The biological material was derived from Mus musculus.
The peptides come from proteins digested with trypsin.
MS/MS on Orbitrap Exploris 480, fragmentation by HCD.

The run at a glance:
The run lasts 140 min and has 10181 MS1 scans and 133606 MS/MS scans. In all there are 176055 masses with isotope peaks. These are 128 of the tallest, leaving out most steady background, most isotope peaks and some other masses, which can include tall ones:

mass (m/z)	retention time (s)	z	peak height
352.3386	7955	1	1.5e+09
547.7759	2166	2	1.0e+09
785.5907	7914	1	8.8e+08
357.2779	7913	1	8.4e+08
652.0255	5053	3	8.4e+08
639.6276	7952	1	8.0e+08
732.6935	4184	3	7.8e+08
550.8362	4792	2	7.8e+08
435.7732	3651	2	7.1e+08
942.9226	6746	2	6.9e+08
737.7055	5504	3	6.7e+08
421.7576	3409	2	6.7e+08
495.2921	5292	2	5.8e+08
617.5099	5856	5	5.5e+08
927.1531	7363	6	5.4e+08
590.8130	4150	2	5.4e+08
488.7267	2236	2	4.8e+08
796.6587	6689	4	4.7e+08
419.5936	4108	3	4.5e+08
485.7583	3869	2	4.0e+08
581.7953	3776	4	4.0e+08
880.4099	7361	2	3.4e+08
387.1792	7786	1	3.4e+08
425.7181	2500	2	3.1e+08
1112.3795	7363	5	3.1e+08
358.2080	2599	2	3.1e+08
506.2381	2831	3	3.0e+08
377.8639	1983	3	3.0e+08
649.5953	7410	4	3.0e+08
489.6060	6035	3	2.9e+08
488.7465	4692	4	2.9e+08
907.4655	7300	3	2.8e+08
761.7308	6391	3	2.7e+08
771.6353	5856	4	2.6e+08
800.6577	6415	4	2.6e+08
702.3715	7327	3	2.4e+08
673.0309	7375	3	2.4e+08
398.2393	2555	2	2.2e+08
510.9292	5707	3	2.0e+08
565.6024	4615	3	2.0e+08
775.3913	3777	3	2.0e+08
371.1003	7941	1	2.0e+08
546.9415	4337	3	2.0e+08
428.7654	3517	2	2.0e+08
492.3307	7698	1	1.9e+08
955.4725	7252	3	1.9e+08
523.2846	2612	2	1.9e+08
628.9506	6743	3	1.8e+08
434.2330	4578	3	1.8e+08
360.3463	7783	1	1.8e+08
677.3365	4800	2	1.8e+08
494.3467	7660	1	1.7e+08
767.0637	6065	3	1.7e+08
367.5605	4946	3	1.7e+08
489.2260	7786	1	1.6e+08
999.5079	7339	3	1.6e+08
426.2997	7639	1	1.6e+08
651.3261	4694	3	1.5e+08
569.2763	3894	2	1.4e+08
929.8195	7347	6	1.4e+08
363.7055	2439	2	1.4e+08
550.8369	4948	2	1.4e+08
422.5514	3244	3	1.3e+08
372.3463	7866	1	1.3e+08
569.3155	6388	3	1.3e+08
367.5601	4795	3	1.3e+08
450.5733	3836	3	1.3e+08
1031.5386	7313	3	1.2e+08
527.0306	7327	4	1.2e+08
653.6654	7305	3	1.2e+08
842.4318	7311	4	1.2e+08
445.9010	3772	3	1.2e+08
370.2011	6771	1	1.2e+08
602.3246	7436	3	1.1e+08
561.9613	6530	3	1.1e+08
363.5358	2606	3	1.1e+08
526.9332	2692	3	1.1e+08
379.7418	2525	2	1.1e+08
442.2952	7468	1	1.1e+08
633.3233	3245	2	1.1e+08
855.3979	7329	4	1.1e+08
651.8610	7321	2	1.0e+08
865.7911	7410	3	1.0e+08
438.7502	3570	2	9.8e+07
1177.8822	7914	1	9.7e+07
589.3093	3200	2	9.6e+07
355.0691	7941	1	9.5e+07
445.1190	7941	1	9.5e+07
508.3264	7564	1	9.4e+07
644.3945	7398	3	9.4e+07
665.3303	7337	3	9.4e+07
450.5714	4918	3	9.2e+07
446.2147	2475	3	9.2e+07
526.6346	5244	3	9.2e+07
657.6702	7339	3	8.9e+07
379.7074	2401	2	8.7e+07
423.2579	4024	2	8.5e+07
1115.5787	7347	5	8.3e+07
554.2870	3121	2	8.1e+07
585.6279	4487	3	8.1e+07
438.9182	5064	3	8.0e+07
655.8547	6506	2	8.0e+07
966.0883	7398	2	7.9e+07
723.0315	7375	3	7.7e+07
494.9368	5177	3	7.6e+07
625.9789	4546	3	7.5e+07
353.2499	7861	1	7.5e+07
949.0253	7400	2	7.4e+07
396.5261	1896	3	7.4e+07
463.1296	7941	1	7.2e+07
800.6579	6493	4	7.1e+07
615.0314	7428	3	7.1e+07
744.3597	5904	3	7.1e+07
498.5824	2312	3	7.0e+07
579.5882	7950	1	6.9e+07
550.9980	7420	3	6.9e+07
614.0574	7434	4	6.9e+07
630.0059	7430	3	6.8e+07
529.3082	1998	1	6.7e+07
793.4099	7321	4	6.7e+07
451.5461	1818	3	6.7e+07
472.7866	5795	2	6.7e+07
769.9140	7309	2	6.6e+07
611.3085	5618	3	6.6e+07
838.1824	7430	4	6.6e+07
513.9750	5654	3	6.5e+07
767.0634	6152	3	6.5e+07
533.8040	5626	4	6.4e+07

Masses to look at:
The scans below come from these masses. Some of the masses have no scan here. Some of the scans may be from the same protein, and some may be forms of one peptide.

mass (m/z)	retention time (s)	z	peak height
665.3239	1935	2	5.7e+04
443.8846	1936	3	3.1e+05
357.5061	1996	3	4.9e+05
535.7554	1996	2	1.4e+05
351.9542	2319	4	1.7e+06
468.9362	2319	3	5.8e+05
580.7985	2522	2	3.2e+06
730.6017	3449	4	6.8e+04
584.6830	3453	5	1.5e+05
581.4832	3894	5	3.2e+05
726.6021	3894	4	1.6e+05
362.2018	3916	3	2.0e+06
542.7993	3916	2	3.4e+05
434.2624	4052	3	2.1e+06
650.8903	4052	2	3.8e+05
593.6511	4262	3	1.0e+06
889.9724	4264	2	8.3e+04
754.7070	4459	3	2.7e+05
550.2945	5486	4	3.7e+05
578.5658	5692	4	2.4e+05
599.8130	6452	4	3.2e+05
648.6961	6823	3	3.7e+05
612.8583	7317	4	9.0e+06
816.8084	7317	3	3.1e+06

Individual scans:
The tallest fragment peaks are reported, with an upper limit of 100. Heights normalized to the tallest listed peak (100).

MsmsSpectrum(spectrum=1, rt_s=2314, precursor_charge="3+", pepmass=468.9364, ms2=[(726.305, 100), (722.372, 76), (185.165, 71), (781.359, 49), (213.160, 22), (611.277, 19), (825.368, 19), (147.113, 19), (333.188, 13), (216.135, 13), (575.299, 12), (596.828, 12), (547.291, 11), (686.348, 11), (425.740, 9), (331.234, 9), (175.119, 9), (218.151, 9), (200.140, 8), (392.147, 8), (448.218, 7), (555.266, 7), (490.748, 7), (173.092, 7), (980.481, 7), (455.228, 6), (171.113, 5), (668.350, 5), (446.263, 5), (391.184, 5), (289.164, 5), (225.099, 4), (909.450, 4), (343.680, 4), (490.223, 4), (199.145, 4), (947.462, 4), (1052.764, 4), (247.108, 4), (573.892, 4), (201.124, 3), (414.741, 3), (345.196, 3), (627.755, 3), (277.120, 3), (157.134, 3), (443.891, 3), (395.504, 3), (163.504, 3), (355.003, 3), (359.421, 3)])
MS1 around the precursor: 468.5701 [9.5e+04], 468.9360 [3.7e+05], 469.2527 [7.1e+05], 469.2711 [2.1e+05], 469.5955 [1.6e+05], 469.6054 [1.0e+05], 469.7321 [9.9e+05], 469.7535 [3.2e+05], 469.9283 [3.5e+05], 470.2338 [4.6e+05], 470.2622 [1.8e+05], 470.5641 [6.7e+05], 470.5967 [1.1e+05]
Peak annotations: y1 +R 175.119; y2 +N 289.164; y4 +HE 555.266; y6 +PE 781.359; y6(2+) 391.184; y7 +K 909.450; y7(2+) 455.228; y8 +A 980.481; y8(2+) 490.748; y9(2+) +L 547.291; y10(2+) +V 596.828; b2 +IV 213.160; a2 185.165
Leading candidate: IVVLAKPEHENR (prob. 0.99)
Source protein: Phosphatidylinositol 3,4,5-trisphosphate 5-phosphatase 1 (Inpp5d, Q9ES52)

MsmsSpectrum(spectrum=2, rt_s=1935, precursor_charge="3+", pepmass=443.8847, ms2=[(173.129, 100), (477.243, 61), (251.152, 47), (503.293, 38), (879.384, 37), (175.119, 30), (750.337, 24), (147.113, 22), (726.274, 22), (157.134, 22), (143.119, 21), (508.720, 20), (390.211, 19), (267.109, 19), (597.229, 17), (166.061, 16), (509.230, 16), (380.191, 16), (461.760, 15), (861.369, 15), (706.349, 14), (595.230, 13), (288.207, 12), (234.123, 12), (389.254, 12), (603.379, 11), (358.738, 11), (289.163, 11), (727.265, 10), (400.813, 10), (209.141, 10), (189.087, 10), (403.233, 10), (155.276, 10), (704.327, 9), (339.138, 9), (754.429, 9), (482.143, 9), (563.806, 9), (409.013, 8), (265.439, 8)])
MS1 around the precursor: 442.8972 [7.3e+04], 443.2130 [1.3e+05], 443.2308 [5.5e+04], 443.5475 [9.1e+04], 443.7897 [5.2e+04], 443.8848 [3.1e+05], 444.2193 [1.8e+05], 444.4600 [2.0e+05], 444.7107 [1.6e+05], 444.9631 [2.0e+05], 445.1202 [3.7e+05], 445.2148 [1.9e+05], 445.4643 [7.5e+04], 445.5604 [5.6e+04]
Peak annotations: y1 +R 175.119; y2 +N 289.163; y3 +T 390.211; y4 +S 477.243; y7 +GSE 750.337; y8 +E 879.384; y9(2+) +H 508.720; y8-H2O 861.369; b7-H2O 706.349; a2 173.129; int(ST) 189.087; int(LH) 251.152; int(HE) 267.109; int(LHE) 380.191
Leading candidate: SLLHEGSESTNR (prob. 0.99)
Source protein: Phosphatidylinositol 3,4,5-trisphosphate 5-phosphatase 1 (Inpp5d, Q9ES52)

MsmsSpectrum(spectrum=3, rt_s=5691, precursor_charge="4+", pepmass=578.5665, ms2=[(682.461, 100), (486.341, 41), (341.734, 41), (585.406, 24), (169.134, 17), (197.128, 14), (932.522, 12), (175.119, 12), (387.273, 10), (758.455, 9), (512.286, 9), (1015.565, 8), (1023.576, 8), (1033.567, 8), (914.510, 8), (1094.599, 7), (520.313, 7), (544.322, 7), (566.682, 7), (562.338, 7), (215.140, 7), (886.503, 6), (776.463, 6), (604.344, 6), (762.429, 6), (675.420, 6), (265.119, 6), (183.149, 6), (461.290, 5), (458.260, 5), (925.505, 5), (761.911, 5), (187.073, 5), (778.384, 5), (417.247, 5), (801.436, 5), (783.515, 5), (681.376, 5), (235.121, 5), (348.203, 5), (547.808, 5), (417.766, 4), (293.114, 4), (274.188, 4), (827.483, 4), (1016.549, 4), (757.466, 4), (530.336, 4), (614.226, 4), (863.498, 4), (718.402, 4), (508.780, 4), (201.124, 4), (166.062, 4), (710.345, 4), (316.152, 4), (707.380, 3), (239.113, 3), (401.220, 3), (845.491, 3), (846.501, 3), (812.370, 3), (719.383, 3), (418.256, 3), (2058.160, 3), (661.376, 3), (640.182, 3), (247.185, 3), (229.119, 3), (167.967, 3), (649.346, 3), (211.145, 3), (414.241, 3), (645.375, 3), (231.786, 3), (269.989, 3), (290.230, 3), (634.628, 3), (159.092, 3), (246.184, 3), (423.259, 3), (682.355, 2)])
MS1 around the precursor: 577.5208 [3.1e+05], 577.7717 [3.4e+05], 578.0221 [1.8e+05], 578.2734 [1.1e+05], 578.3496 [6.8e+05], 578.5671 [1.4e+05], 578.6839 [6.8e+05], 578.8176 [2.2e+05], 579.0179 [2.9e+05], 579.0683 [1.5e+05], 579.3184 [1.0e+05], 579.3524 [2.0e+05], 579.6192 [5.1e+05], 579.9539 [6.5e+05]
Peak annotations: y1 +R 175.119; y3 +LE 417.247; y4 +L 530.336; y7 +DQL 886.503; y8 +H 1023.576; y8(2+) 512.286; y9 +A 1094.599; y9(2+) 547.808; y10(2+) +L 604.344; y12(2+) +DL 718.402; y13(2+) +S 761.911
Leading candidate: IKQQQYSDLLAHDQLLLER (prob. 0.90)
Source protein: Phosphatidylinositol 3,4,5-trisphosphate 5-phosphatase 1 (Inpp5d, Q9ES52)
Likely also present: LPLHTLTSSTPVVLVR, charge 3, m/z 578.35; its peaks: b2 211.145; y2 274.188; y3 387.273; b4 461.290; y4 486.341; b5 562.338; y5 585.406; b6 675.420; y6 682.461; y7 783.515; b8 863.498

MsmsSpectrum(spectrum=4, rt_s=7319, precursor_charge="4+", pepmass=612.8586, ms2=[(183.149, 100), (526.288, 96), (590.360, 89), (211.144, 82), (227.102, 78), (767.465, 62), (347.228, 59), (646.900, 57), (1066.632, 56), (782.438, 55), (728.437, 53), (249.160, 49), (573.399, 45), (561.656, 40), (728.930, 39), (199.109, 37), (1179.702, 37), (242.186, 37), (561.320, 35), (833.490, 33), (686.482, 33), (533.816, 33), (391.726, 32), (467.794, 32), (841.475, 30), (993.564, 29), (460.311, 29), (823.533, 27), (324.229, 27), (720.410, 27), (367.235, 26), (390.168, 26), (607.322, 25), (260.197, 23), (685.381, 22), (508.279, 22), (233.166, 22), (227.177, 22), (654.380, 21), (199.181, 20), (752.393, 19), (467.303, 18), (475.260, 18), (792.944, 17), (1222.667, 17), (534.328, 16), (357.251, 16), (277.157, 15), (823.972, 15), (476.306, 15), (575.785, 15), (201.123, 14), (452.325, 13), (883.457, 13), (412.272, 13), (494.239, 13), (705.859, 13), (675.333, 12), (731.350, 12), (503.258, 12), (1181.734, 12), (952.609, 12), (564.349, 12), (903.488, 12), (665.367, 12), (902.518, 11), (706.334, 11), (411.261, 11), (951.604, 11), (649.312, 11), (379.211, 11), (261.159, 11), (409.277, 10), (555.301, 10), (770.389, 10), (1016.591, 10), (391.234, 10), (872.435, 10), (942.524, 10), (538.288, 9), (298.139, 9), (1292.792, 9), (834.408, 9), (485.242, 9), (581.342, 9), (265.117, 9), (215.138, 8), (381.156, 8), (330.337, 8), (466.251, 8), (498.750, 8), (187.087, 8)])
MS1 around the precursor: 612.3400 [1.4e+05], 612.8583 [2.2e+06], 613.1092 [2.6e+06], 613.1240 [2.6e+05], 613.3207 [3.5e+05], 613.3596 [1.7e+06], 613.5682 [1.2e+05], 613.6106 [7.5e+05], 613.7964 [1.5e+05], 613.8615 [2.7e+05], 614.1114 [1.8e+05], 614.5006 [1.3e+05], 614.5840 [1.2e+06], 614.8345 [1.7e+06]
Peak annotations: y2 +IK 260.197; y3 +S 347.228; y4 +I 460.311; y5 +L 573.399; y6 +I 686.482; y7 +H 823.533; y7(2+) 412.272; y8 +Q 951.604; y8(2+) 476.306; y9 +D 1066.632; y9(2+) 533.816; y10 +L 1179.702; y10(2+) 590.360; y11 +L 1292.792; y11(2+) 646.900; y12(2+) +Y 728.437; y13(2+) +E 792.944; y14(2+) +P 841.475; y14(3+) 561.320; y16(2+) +SD 942.524; b2 +LK 242.186; b4 +PI 452.325; b7 +ISD 767.465; b9 +PE 993.564; y8-H2O(2+) 467.303; y8-NH3(2+) 467.794; y10-H2O(2+) 581.342; int(PII) 324.229; int(QHI) 379.211; int(PEY) 390.168; int(PIIS) 411.261; int(LDQH) 494.239; int(PIISD) 526.288; y14(3+) 13C 561.656; y8 13C 952.609
Leading candidate: LKPIISDPEYLLDQHILISIK (prob. 0.99)
Source protein: Phosphatidylinositol 3,4,5-trisphosphate 5-phosphatase 1 (Inpp5d, Q9ES52)

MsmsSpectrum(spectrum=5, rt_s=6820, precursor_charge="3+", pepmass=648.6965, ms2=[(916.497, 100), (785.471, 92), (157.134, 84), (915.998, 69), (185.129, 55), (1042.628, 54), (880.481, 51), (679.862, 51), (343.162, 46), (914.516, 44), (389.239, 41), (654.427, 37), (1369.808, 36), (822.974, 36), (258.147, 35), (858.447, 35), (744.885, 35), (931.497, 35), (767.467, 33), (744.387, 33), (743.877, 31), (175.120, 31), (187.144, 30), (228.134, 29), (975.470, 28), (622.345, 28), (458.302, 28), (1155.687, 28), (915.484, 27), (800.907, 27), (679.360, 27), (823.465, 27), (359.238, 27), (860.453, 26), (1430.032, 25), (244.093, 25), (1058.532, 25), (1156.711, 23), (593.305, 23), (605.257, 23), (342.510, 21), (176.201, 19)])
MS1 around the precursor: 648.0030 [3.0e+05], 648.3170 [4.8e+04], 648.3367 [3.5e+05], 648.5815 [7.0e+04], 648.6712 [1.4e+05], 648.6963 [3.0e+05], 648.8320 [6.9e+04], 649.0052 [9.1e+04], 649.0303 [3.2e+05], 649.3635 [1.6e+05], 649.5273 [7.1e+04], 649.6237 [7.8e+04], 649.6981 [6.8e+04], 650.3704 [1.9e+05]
Peak annotations: y3 +LEK 389.239; y7 785.471; y8 +E 914.516; y9 +K 1042.628; y10 +L 1155.687; y12 +DV 1369.808; y14(2+) +FQ 822.974; y15(2+) +D 880.481; y16(2+) +A 915.998; b2 +IA 185.129; y2-H2O 258.147; y7-H2O 767.467; a2 157.134; int(QD) 244.093; int(QDV) 343.162; y16(2+) 13C 916.497
Leading candidate: IADFQDVLKEPSIVLEK (prob. 0.99)
Source protein: TBC1 domain family member 13 (Tbc1d13, Q8R3D1)

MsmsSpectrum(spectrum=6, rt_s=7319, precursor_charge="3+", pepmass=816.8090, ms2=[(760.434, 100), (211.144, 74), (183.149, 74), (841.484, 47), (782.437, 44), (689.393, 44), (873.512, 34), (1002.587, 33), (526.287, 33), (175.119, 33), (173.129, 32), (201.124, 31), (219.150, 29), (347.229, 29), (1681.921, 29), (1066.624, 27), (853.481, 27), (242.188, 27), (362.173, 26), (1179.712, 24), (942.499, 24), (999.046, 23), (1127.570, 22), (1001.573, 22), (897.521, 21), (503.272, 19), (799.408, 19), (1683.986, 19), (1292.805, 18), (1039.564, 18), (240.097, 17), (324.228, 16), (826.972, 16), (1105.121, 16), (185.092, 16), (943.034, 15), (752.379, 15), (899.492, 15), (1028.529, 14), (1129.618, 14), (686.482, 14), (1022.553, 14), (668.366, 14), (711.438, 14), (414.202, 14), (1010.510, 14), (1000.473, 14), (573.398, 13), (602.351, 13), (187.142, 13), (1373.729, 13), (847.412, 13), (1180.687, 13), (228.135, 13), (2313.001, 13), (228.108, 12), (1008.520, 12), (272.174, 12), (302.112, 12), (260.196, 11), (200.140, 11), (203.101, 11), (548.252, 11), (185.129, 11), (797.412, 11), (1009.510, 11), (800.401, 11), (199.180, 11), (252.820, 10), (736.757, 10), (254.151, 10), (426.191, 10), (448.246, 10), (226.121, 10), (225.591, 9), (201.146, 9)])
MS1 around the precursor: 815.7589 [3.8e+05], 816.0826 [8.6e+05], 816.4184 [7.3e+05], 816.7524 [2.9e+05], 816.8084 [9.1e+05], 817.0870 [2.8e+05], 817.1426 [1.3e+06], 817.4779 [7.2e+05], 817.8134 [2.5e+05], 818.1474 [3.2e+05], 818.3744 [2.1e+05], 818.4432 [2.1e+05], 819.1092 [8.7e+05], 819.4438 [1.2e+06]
Same neutral mass as scan 4, in a different charge state and at about the same time. Recurring here: scan 4's y2, y3, y5, y6, y9, y10, y11 and y14(2+).
Peak annotations: y2 +IK 260.196; y3 +S 347.229; y5 +LI 573.398; y6 +I 686.482; y9 +DQH 1066.624; y10 +L 1179.712; y11 +L 1292.805; y14 +PEY 1681.921; y14(2+) 841.484; y16(2+) +SD 942.499; y17(2+) +I 999.046; b2 +LK 242.188
Leading candidate: LKPIISDPEYLLDQHILISIK (prob. 0.99)
Source protein: Phosphatidylinositol 3,4,5-trisphosphate 5-phosphatase 1 (Inpp5d, Q9ES52)

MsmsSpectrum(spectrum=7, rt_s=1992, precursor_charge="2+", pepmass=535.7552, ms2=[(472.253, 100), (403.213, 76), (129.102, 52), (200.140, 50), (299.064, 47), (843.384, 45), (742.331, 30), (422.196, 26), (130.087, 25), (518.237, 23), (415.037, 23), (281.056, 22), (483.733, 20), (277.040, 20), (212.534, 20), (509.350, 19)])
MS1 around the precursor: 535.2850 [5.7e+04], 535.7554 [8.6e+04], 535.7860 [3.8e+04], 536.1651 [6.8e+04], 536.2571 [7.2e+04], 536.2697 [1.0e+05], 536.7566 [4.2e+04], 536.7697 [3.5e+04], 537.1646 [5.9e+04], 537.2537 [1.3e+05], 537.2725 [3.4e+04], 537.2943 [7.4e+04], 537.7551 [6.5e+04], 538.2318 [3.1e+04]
Peak annotations: y3 +PMR 403.213; y4 +D 518.237; y6 +SH 742.331; y7 +T 843.384; y7(2+) 422.196; a2 200.140
Leading candidate: NLTSHDPMR (prob. 0.99)
Source protein: Phosphatidylinositol 3,4,5-trisphosphate 5-phosphatase 1 (Inpp5d, Q9ES52)

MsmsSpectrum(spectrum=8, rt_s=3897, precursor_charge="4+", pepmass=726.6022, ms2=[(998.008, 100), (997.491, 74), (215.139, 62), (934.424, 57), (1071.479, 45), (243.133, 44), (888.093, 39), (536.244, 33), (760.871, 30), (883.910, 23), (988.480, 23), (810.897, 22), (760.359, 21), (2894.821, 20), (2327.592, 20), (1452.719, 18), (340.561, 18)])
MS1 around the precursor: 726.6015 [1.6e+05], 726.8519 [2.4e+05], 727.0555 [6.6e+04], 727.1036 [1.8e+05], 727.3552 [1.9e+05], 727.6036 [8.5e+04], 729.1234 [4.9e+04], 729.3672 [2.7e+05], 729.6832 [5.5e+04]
Peak annotations: y8 934.424; y9 +H 1071.479; y9(2+) 536.244; y13(2+) 760.359; y14(2+) +T 810.897; y17(2+) +PIY 997.491; b2 +LE 243.133; y15-NH3(2+) 883.910; y17-H2O(2+) 988.480; a2 215.139
Leading candidate: LETTEAQHPIYTPLTHHGEMTGHFR (prob. 0.90)
Source protein: Phosphatidylinositol 3,4,5-trisphosphate 5-phosphatase 1 (Inpp5d, Q9ES52)

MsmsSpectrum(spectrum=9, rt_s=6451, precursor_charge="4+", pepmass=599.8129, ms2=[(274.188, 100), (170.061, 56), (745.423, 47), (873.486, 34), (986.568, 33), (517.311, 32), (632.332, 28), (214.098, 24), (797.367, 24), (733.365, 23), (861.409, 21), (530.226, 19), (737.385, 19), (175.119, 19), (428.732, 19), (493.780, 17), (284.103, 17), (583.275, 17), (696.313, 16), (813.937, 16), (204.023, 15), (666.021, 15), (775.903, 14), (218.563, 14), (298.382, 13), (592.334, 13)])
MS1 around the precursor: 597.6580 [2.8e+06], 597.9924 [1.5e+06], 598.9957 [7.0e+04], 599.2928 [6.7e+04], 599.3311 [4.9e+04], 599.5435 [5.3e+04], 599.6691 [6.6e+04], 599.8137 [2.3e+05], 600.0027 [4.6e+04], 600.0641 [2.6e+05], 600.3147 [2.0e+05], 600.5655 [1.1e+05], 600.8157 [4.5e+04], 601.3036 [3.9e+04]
Peak annotations: y1 +R 175.119; y2 +V 274.188; y4 +KD 517.311; y5 +D 632.332; y6 +I 745.423; y7 +Q 873.486; y8 +L 986.568; y8(2+) 493.780; y18(3+) 737.385; y7-NH3(2+) 428.732; b2-NH3 284.103
Leading candidate: WNTYFKDNEVLLQIDKDVR (prob. 0.90)
Source protein: TBC1 domain family member 13 (Tbc1d13, Q8R3D1)

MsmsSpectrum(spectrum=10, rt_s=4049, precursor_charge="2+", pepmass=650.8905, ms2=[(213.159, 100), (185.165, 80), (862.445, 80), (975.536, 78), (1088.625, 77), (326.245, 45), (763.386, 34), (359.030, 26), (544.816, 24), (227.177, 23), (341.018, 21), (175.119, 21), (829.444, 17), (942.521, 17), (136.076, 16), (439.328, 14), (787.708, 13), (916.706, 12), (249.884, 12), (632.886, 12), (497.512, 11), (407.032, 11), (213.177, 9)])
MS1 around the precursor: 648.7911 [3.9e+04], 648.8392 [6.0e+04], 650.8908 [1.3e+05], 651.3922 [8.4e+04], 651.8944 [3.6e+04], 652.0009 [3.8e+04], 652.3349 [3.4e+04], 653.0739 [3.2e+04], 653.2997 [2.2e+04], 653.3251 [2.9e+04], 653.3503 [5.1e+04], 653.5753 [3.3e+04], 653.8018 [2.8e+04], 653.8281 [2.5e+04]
Peak annotations: y6 763.386; y7 +V 862.445; y8 +L 975.536; y9 +I 1088.625; y9(2+) 544.816; b2 +LV 213.159; b3 +I 326.245; b4 +L 439.328; a2 185.165; int(IL) 227.177
Leading candidate: LVILVETEKEK (prob. 0.90)
Source protein: Phosphatidylinositol 3,4,5-trisphosphate 5-phosphatase 1 (Inpp5d, Q9ES52)

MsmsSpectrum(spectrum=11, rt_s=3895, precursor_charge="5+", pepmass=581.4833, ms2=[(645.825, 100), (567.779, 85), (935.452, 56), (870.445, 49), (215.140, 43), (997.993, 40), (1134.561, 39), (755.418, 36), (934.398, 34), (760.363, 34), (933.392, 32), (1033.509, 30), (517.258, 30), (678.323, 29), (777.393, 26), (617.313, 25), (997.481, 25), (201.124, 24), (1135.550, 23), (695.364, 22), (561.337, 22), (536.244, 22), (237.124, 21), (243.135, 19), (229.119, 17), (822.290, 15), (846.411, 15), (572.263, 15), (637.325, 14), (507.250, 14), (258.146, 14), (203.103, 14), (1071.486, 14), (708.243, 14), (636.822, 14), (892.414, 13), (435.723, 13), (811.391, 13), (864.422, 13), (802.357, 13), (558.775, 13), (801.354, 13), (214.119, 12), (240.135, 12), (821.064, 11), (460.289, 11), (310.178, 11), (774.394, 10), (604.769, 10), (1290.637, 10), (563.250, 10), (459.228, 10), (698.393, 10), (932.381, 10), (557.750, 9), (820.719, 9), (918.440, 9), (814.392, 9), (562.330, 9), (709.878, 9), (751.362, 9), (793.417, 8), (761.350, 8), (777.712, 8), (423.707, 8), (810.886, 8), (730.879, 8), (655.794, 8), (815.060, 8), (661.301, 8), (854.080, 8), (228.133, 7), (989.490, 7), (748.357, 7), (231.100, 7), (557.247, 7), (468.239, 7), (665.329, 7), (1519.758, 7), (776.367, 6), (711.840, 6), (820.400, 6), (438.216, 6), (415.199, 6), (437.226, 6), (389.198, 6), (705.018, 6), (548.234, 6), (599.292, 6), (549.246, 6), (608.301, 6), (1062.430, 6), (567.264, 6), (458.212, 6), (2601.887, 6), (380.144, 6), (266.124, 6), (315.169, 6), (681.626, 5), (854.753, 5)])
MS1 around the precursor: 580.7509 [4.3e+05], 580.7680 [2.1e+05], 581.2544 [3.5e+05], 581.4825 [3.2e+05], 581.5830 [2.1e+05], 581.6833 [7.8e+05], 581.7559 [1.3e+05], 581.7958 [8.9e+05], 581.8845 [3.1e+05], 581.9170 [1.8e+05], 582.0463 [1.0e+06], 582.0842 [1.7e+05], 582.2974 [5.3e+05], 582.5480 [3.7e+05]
The same neutral mass as scan 8, at another charge and at about the same time. Recurring here: scan 8's b2, y9, y9(2+), y13(2+), y14(2+) and y17(2+).
Peak annotations: y5 617.313; y6 +M 748.357; y9 +HGE 1071.486; y9(2+) 536.244; y10(2+) +H 604.769; y12(2+) +LT 711.840; y13(2+) +P 760.363; y13(3+) 507.250; y14(2+) +T 810.886; y15(2+) +Y 892.414; y17(2+) +PI 997.481; y17(3+) 665.329; y20(3+) +AQH 777.393; y21(3+) +E 820.400; y22(3+) +T 854.080; b2 +LE 243.135; y13-H2O(2+) 751.362; b20-NH3(2+) 1135.550; a2 215.140; y14(2+) 13C 811.391
Leading candidate: LETTEAQHPIYTPLTHHGEMTGHFR (prob. 0.99)
Source protein: Phosphatidylinositol 3,4,5-trisphosphate 5-phosphatase 1 (Inpp5d, Q9ES52)

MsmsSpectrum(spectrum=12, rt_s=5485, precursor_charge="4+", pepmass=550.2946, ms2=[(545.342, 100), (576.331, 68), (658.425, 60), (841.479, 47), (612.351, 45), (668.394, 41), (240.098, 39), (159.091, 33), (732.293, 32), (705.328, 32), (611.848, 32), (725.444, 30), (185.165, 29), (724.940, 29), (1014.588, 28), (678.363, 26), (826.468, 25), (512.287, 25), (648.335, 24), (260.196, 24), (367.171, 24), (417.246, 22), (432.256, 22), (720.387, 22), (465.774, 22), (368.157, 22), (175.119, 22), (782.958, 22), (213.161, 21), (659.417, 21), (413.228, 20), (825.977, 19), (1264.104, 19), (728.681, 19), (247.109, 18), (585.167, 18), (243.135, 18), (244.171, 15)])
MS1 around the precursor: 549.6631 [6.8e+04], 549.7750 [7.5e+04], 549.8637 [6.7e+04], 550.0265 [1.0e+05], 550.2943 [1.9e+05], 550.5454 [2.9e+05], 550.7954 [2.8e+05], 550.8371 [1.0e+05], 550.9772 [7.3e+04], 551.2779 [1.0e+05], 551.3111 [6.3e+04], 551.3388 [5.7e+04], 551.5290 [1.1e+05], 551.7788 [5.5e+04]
Peak annotations: y3 +ERK 432.256; y4 +L 545.342; y5 +L 658.425; y8 +DQL 1014.588; y9(2+) +H 576.331; y10(2+) +A 611.848; y11(2+) +L 668.394; y12(2+) +L 724.940; y14(2+) +SD 825.977; b2-NH3 240.098; b3-H2O 367.171; b3-NH3 368.157; b6-H2O 732.293; b12-H2O(2+) 705.328; int(LE) 243.135; y10(2+) 13C 612.351; y12(2+) 13C 725.444
Leading candidate: QQQYSDLLAHDQLLLERK (prob. 0.99)
Source protein: Phosphatidylinositol 3,4,5-trisphosphate 5-phosphatase 1 (Inpp5d, Q9ES52)

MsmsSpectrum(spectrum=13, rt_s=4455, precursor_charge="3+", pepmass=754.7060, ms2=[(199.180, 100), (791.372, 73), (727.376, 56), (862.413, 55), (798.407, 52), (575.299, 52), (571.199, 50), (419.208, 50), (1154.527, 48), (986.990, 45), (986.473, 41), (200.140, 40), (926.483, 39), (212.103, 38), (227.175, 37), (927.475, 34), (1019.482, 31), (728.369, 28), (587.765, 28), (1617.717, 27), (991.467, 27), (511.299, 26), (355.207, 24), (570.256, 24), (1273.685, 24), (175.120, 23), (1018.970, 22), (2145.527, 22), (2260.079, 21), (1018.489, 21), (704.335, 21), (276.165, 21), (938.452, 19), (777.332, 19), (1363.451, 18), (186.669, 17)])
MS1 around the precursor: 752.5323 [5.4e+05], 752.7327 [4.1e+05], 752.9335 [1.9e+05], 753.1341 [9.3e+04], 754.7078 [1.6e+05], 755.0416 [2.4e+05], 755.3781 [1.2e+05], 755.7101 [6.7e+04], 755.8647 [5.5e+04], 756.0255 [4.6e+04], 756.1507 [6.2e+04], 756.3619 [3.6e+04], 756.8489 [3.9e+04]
Peak annotations: y1 +R 175.120; y3 +PM(ox) 419.208; y5 +GV 575.299; y6 +E 704.335; y7 +S 791.372; y8 +A 862.413; y18(2+) 1018.489; b2 +IL 227.175; y3-CH4SO 355.207; y5-CH4SO 511.299; y8-CH4SO 798.407; y18-CH4SO(2+) 986.473; b13-H2O(2+) 727.376; a2 199.180; int(PNEDD) 571.199
Leading candidate: ILPNEDDKFTVQASEGVPM(ox)R (prob. 0.90)
Source protein: Phosphatidylinositol 3,4,5-trisphosphate 5-phosphatase 1 (Inpp5d, Q9ES52)

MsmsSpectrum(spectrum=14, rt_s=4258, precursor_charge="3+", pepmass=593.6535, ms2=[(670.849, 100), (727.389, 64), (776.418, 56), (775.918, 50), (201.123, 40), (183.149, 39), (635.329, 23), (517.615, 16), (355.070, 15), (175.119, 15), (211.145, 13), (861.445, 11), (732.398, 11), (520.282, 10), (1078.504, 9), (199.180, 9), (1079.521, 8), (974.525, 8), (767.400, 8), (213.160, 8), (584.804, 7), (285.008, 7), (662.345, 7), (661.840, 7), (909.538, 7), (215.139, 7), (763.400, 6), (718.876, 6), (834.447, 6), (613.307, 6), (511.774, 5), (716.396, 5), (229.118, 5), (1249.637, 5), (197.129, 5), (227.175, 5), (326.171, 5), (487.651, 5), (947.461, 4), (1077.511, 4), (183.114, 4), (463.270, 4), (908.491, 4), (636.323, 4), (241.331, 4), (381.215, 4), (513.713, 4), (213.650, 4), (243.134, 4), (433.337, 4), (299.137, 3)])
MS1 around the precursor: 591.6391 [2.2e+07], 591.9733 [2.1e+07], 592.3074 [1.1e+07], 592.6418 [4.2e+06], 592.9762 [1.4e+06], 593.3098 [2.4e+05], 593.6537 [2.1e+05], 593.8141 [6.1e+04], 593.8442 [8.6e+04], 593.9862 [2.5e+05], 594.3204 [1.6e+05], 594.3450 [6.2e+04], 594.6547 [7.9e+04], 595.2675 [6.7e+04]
Peak annotations: y1 +R 175.119; y8(2+) 463.270; y9(2+) +N 520.282; y10(2+) +E 584.804; y11(2+) +T 635.329; y12(2+) +A 670.849; y13(2+) +L 727.389; y14(2+) +P 775.918; y14(3+) 517.615; b2 +DL 229.118; b3 +P 326.171; y8-NH3 908.491; y9-NH3(2+) 511.774; y12-H2O(2+) 661.840; y13-NH3(2+) 718.876; y14-NH3(2+) 767.400; a2 201.123; int(LP-CO) 183.149; int(LP) 211.145; y12-H2O(2+) 13C 662.345; y14(2+) 13C 776.418
Leading candidate: DLPLATENPRAPEVTR (prob. 0.99)
Source protein: Phosphatidylinositol 3,4,5-trisphosphate 5-phosphatase 1 (Inpp5d, Q9ES52)

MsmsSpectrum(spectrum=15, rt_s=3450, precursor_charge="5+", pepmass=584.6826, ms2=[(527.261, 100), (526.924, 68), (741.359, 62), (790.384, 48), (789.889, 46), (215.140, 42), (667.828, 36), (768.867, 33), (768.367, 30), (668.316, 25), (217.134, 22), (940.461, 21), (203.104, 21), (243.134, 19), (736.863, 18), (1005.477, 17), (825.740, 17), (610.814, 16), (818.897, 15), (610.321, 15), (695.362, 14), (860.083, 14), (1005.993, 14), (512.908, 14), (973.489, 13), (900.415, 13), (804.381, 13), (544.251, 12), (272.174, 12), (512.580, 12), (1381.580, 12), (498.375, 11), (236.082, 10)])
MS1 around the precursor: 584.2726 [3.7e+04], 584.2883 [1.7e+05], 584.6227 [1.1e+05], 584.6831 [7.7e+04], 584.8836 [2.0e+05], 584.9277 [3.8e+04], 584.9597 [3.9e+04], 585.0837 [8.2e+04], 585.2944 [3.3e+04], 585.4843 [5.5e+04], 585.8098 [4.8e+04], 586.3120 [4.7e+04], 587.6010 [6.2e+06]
Compared with scan 11, this peptide measures about 16.00 Da heavier. Shared peaks include scan 11's b2. Moved by the same mass, divided by the ion's charge: that scan's y13(2+) to 768.367, y13(3+) to 512.580, y14(2+) to 818.897, y15(2+) to 900.415, y17(2+) to 1005.477.
Peak annotations: y13(2+) 768.367; y13(3+) 512.580; y14(2+) +T 818.897; y15(2+) +Y 900.415; y17(2+) +PI 1005.477; y21(3+) 825.740; b2 +LE 243.134; b13(2+) 741.359; y17-CH4SO(2+) 973.489; a2 215.140; y13(2+) 13C 768.867
Leading candidate: LETTEAQHPIYTPLTHHGEM(ox)TGHFR (prob. 0.90)
Source protein: Phosphatidylinositol 3,4,5-trisphosphate 5-phosphatase 1 (Inpp5d, Q9ES52)

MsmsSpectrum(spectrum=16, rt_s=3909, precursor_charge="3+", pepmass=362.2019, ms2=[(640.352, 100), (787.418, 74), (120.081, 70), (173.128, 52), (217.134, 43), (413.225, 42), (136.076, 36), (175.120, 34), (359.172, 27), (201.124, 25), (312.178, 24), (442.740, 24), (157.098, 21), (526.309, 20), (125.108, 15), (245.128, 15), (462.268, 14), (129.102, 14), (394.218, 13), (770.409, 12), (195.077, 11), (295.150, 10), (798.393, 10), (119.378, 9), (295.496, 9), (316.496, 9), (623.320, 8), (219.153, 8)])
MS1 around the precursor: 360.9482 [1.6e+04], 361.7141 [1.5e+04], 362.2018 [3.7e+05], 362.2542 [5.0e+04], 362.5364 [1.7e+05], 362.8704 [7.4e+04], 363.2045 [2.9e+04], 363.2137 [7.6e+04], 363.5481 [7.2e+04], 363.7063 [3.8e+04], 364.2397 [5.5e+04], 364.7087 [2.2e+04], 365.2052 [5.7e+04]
Peak annotations: y1 +R 175.120; y2 +H 312.178; y3 +T 413.225; y4 +I 526.309; y5 +N 640.352; y6 +F 787.418; y6(2+) 394.218; y7(2+) +P 442.740; y7(3+) 295.496; b2 +LS 201.124; y2-NH3 295.150; y5-NH3 623.320; a2 173.128; int(PF-CO) 217.134; int(PF) 245.128; int(PFN) 359.172; imm(F) 120.081
Leading candidate: LSPFNITHR (prob. 0.99)
Source protein: Phosphatidylinositol 3,4,5-trisphosphate 5-phosphatase 1 (Inpp5d, Q9ES52)

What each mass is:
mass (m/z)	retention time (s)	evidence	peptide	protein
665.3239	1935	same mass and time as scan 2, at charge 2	SLLHEGSESTNR	Inpp5d
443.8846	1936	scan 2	SLLHEGSESTNR	Inpp5d
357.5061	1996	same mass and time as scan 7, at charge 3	NLTSHDPMR	Inpp5d
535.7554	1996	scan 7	NLTSHDPMR	Inpp5d
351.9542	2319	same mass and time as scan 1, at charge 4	IVVLAKPEHENR	Inpp5d
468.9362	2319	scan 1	IVVLAKPEHENR	Inpp5d
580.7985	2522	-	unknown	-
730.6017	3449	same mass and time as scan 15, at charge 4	LETTEAQHPIYTPLTHHGEM(ox)TGHFR	Inpp5d
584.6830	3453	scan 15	LETTEAQHPIYTPLTHHGEM(ox)TGHFR	Inpp5d
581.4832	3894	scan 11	LETTEAQHPIYTPLTHHGEMTGHFR	Inpp5d
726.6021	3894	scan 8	LETTEAQHPIYTPLTHHGEMTGHFR	Inpp5d
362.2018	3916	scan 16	LSPFNITHR	Inpp5d
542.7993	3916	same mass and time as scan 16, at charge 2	LSPFNITHR	Inpp5d
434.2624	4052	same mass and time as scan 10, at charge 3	LVILVETEKEK	Inpp5d
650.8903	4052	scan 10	LVILVETEKEK	Inpp5d
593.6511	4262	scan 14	DLPLATENPRAPEVTR	Inpp5d
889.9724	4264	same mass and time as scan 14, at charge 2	DLPLATENPRAPEVTR	Inpp5d
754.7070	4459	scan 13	ILPNEDDKFTVQASEGVPM(ox)R	Inpp5d
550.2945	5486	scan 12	QQQYSDLLAHDQLLLERK	Inpp5d
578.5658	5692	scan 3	IKQQQYSDLLAHDQLLLER	Inpp5d
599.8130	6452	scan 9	WNTYFKDNEVLLQIDKDVR	Tbc1d13
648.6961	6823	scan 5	IADFQDVLKEPSIVLEK	Tbc1d13
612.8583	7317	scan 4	LKPIISDPEYLLDQHILISIK	Inpp5d
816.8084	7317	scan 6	LKPIISDPEYLLDQHILISIK	Inpp5d

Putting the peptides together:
- Scans 1, 2, 3, 4, 6, 7, 8, 10, 11, 12, 13, 14, 15 and 16: 11 peptides of Phosphatidylinositol 3,4,5-trisphosphate 5-phosphatase 1 (Inpp5d, Q9ES52). These scans cover residues 58-77, 145-160, 284-295, 360-370, 493-504, 573-581, 609-628, 790-810, 827-851 and 886-894 of its 1191 residues.
- Scans 5 and 9: 2 peptides of TBC1 domain family member 13 (Tbc1d13, Q8R3D1). These scans cover residues 9-25 and 110-128 of its 400 residues.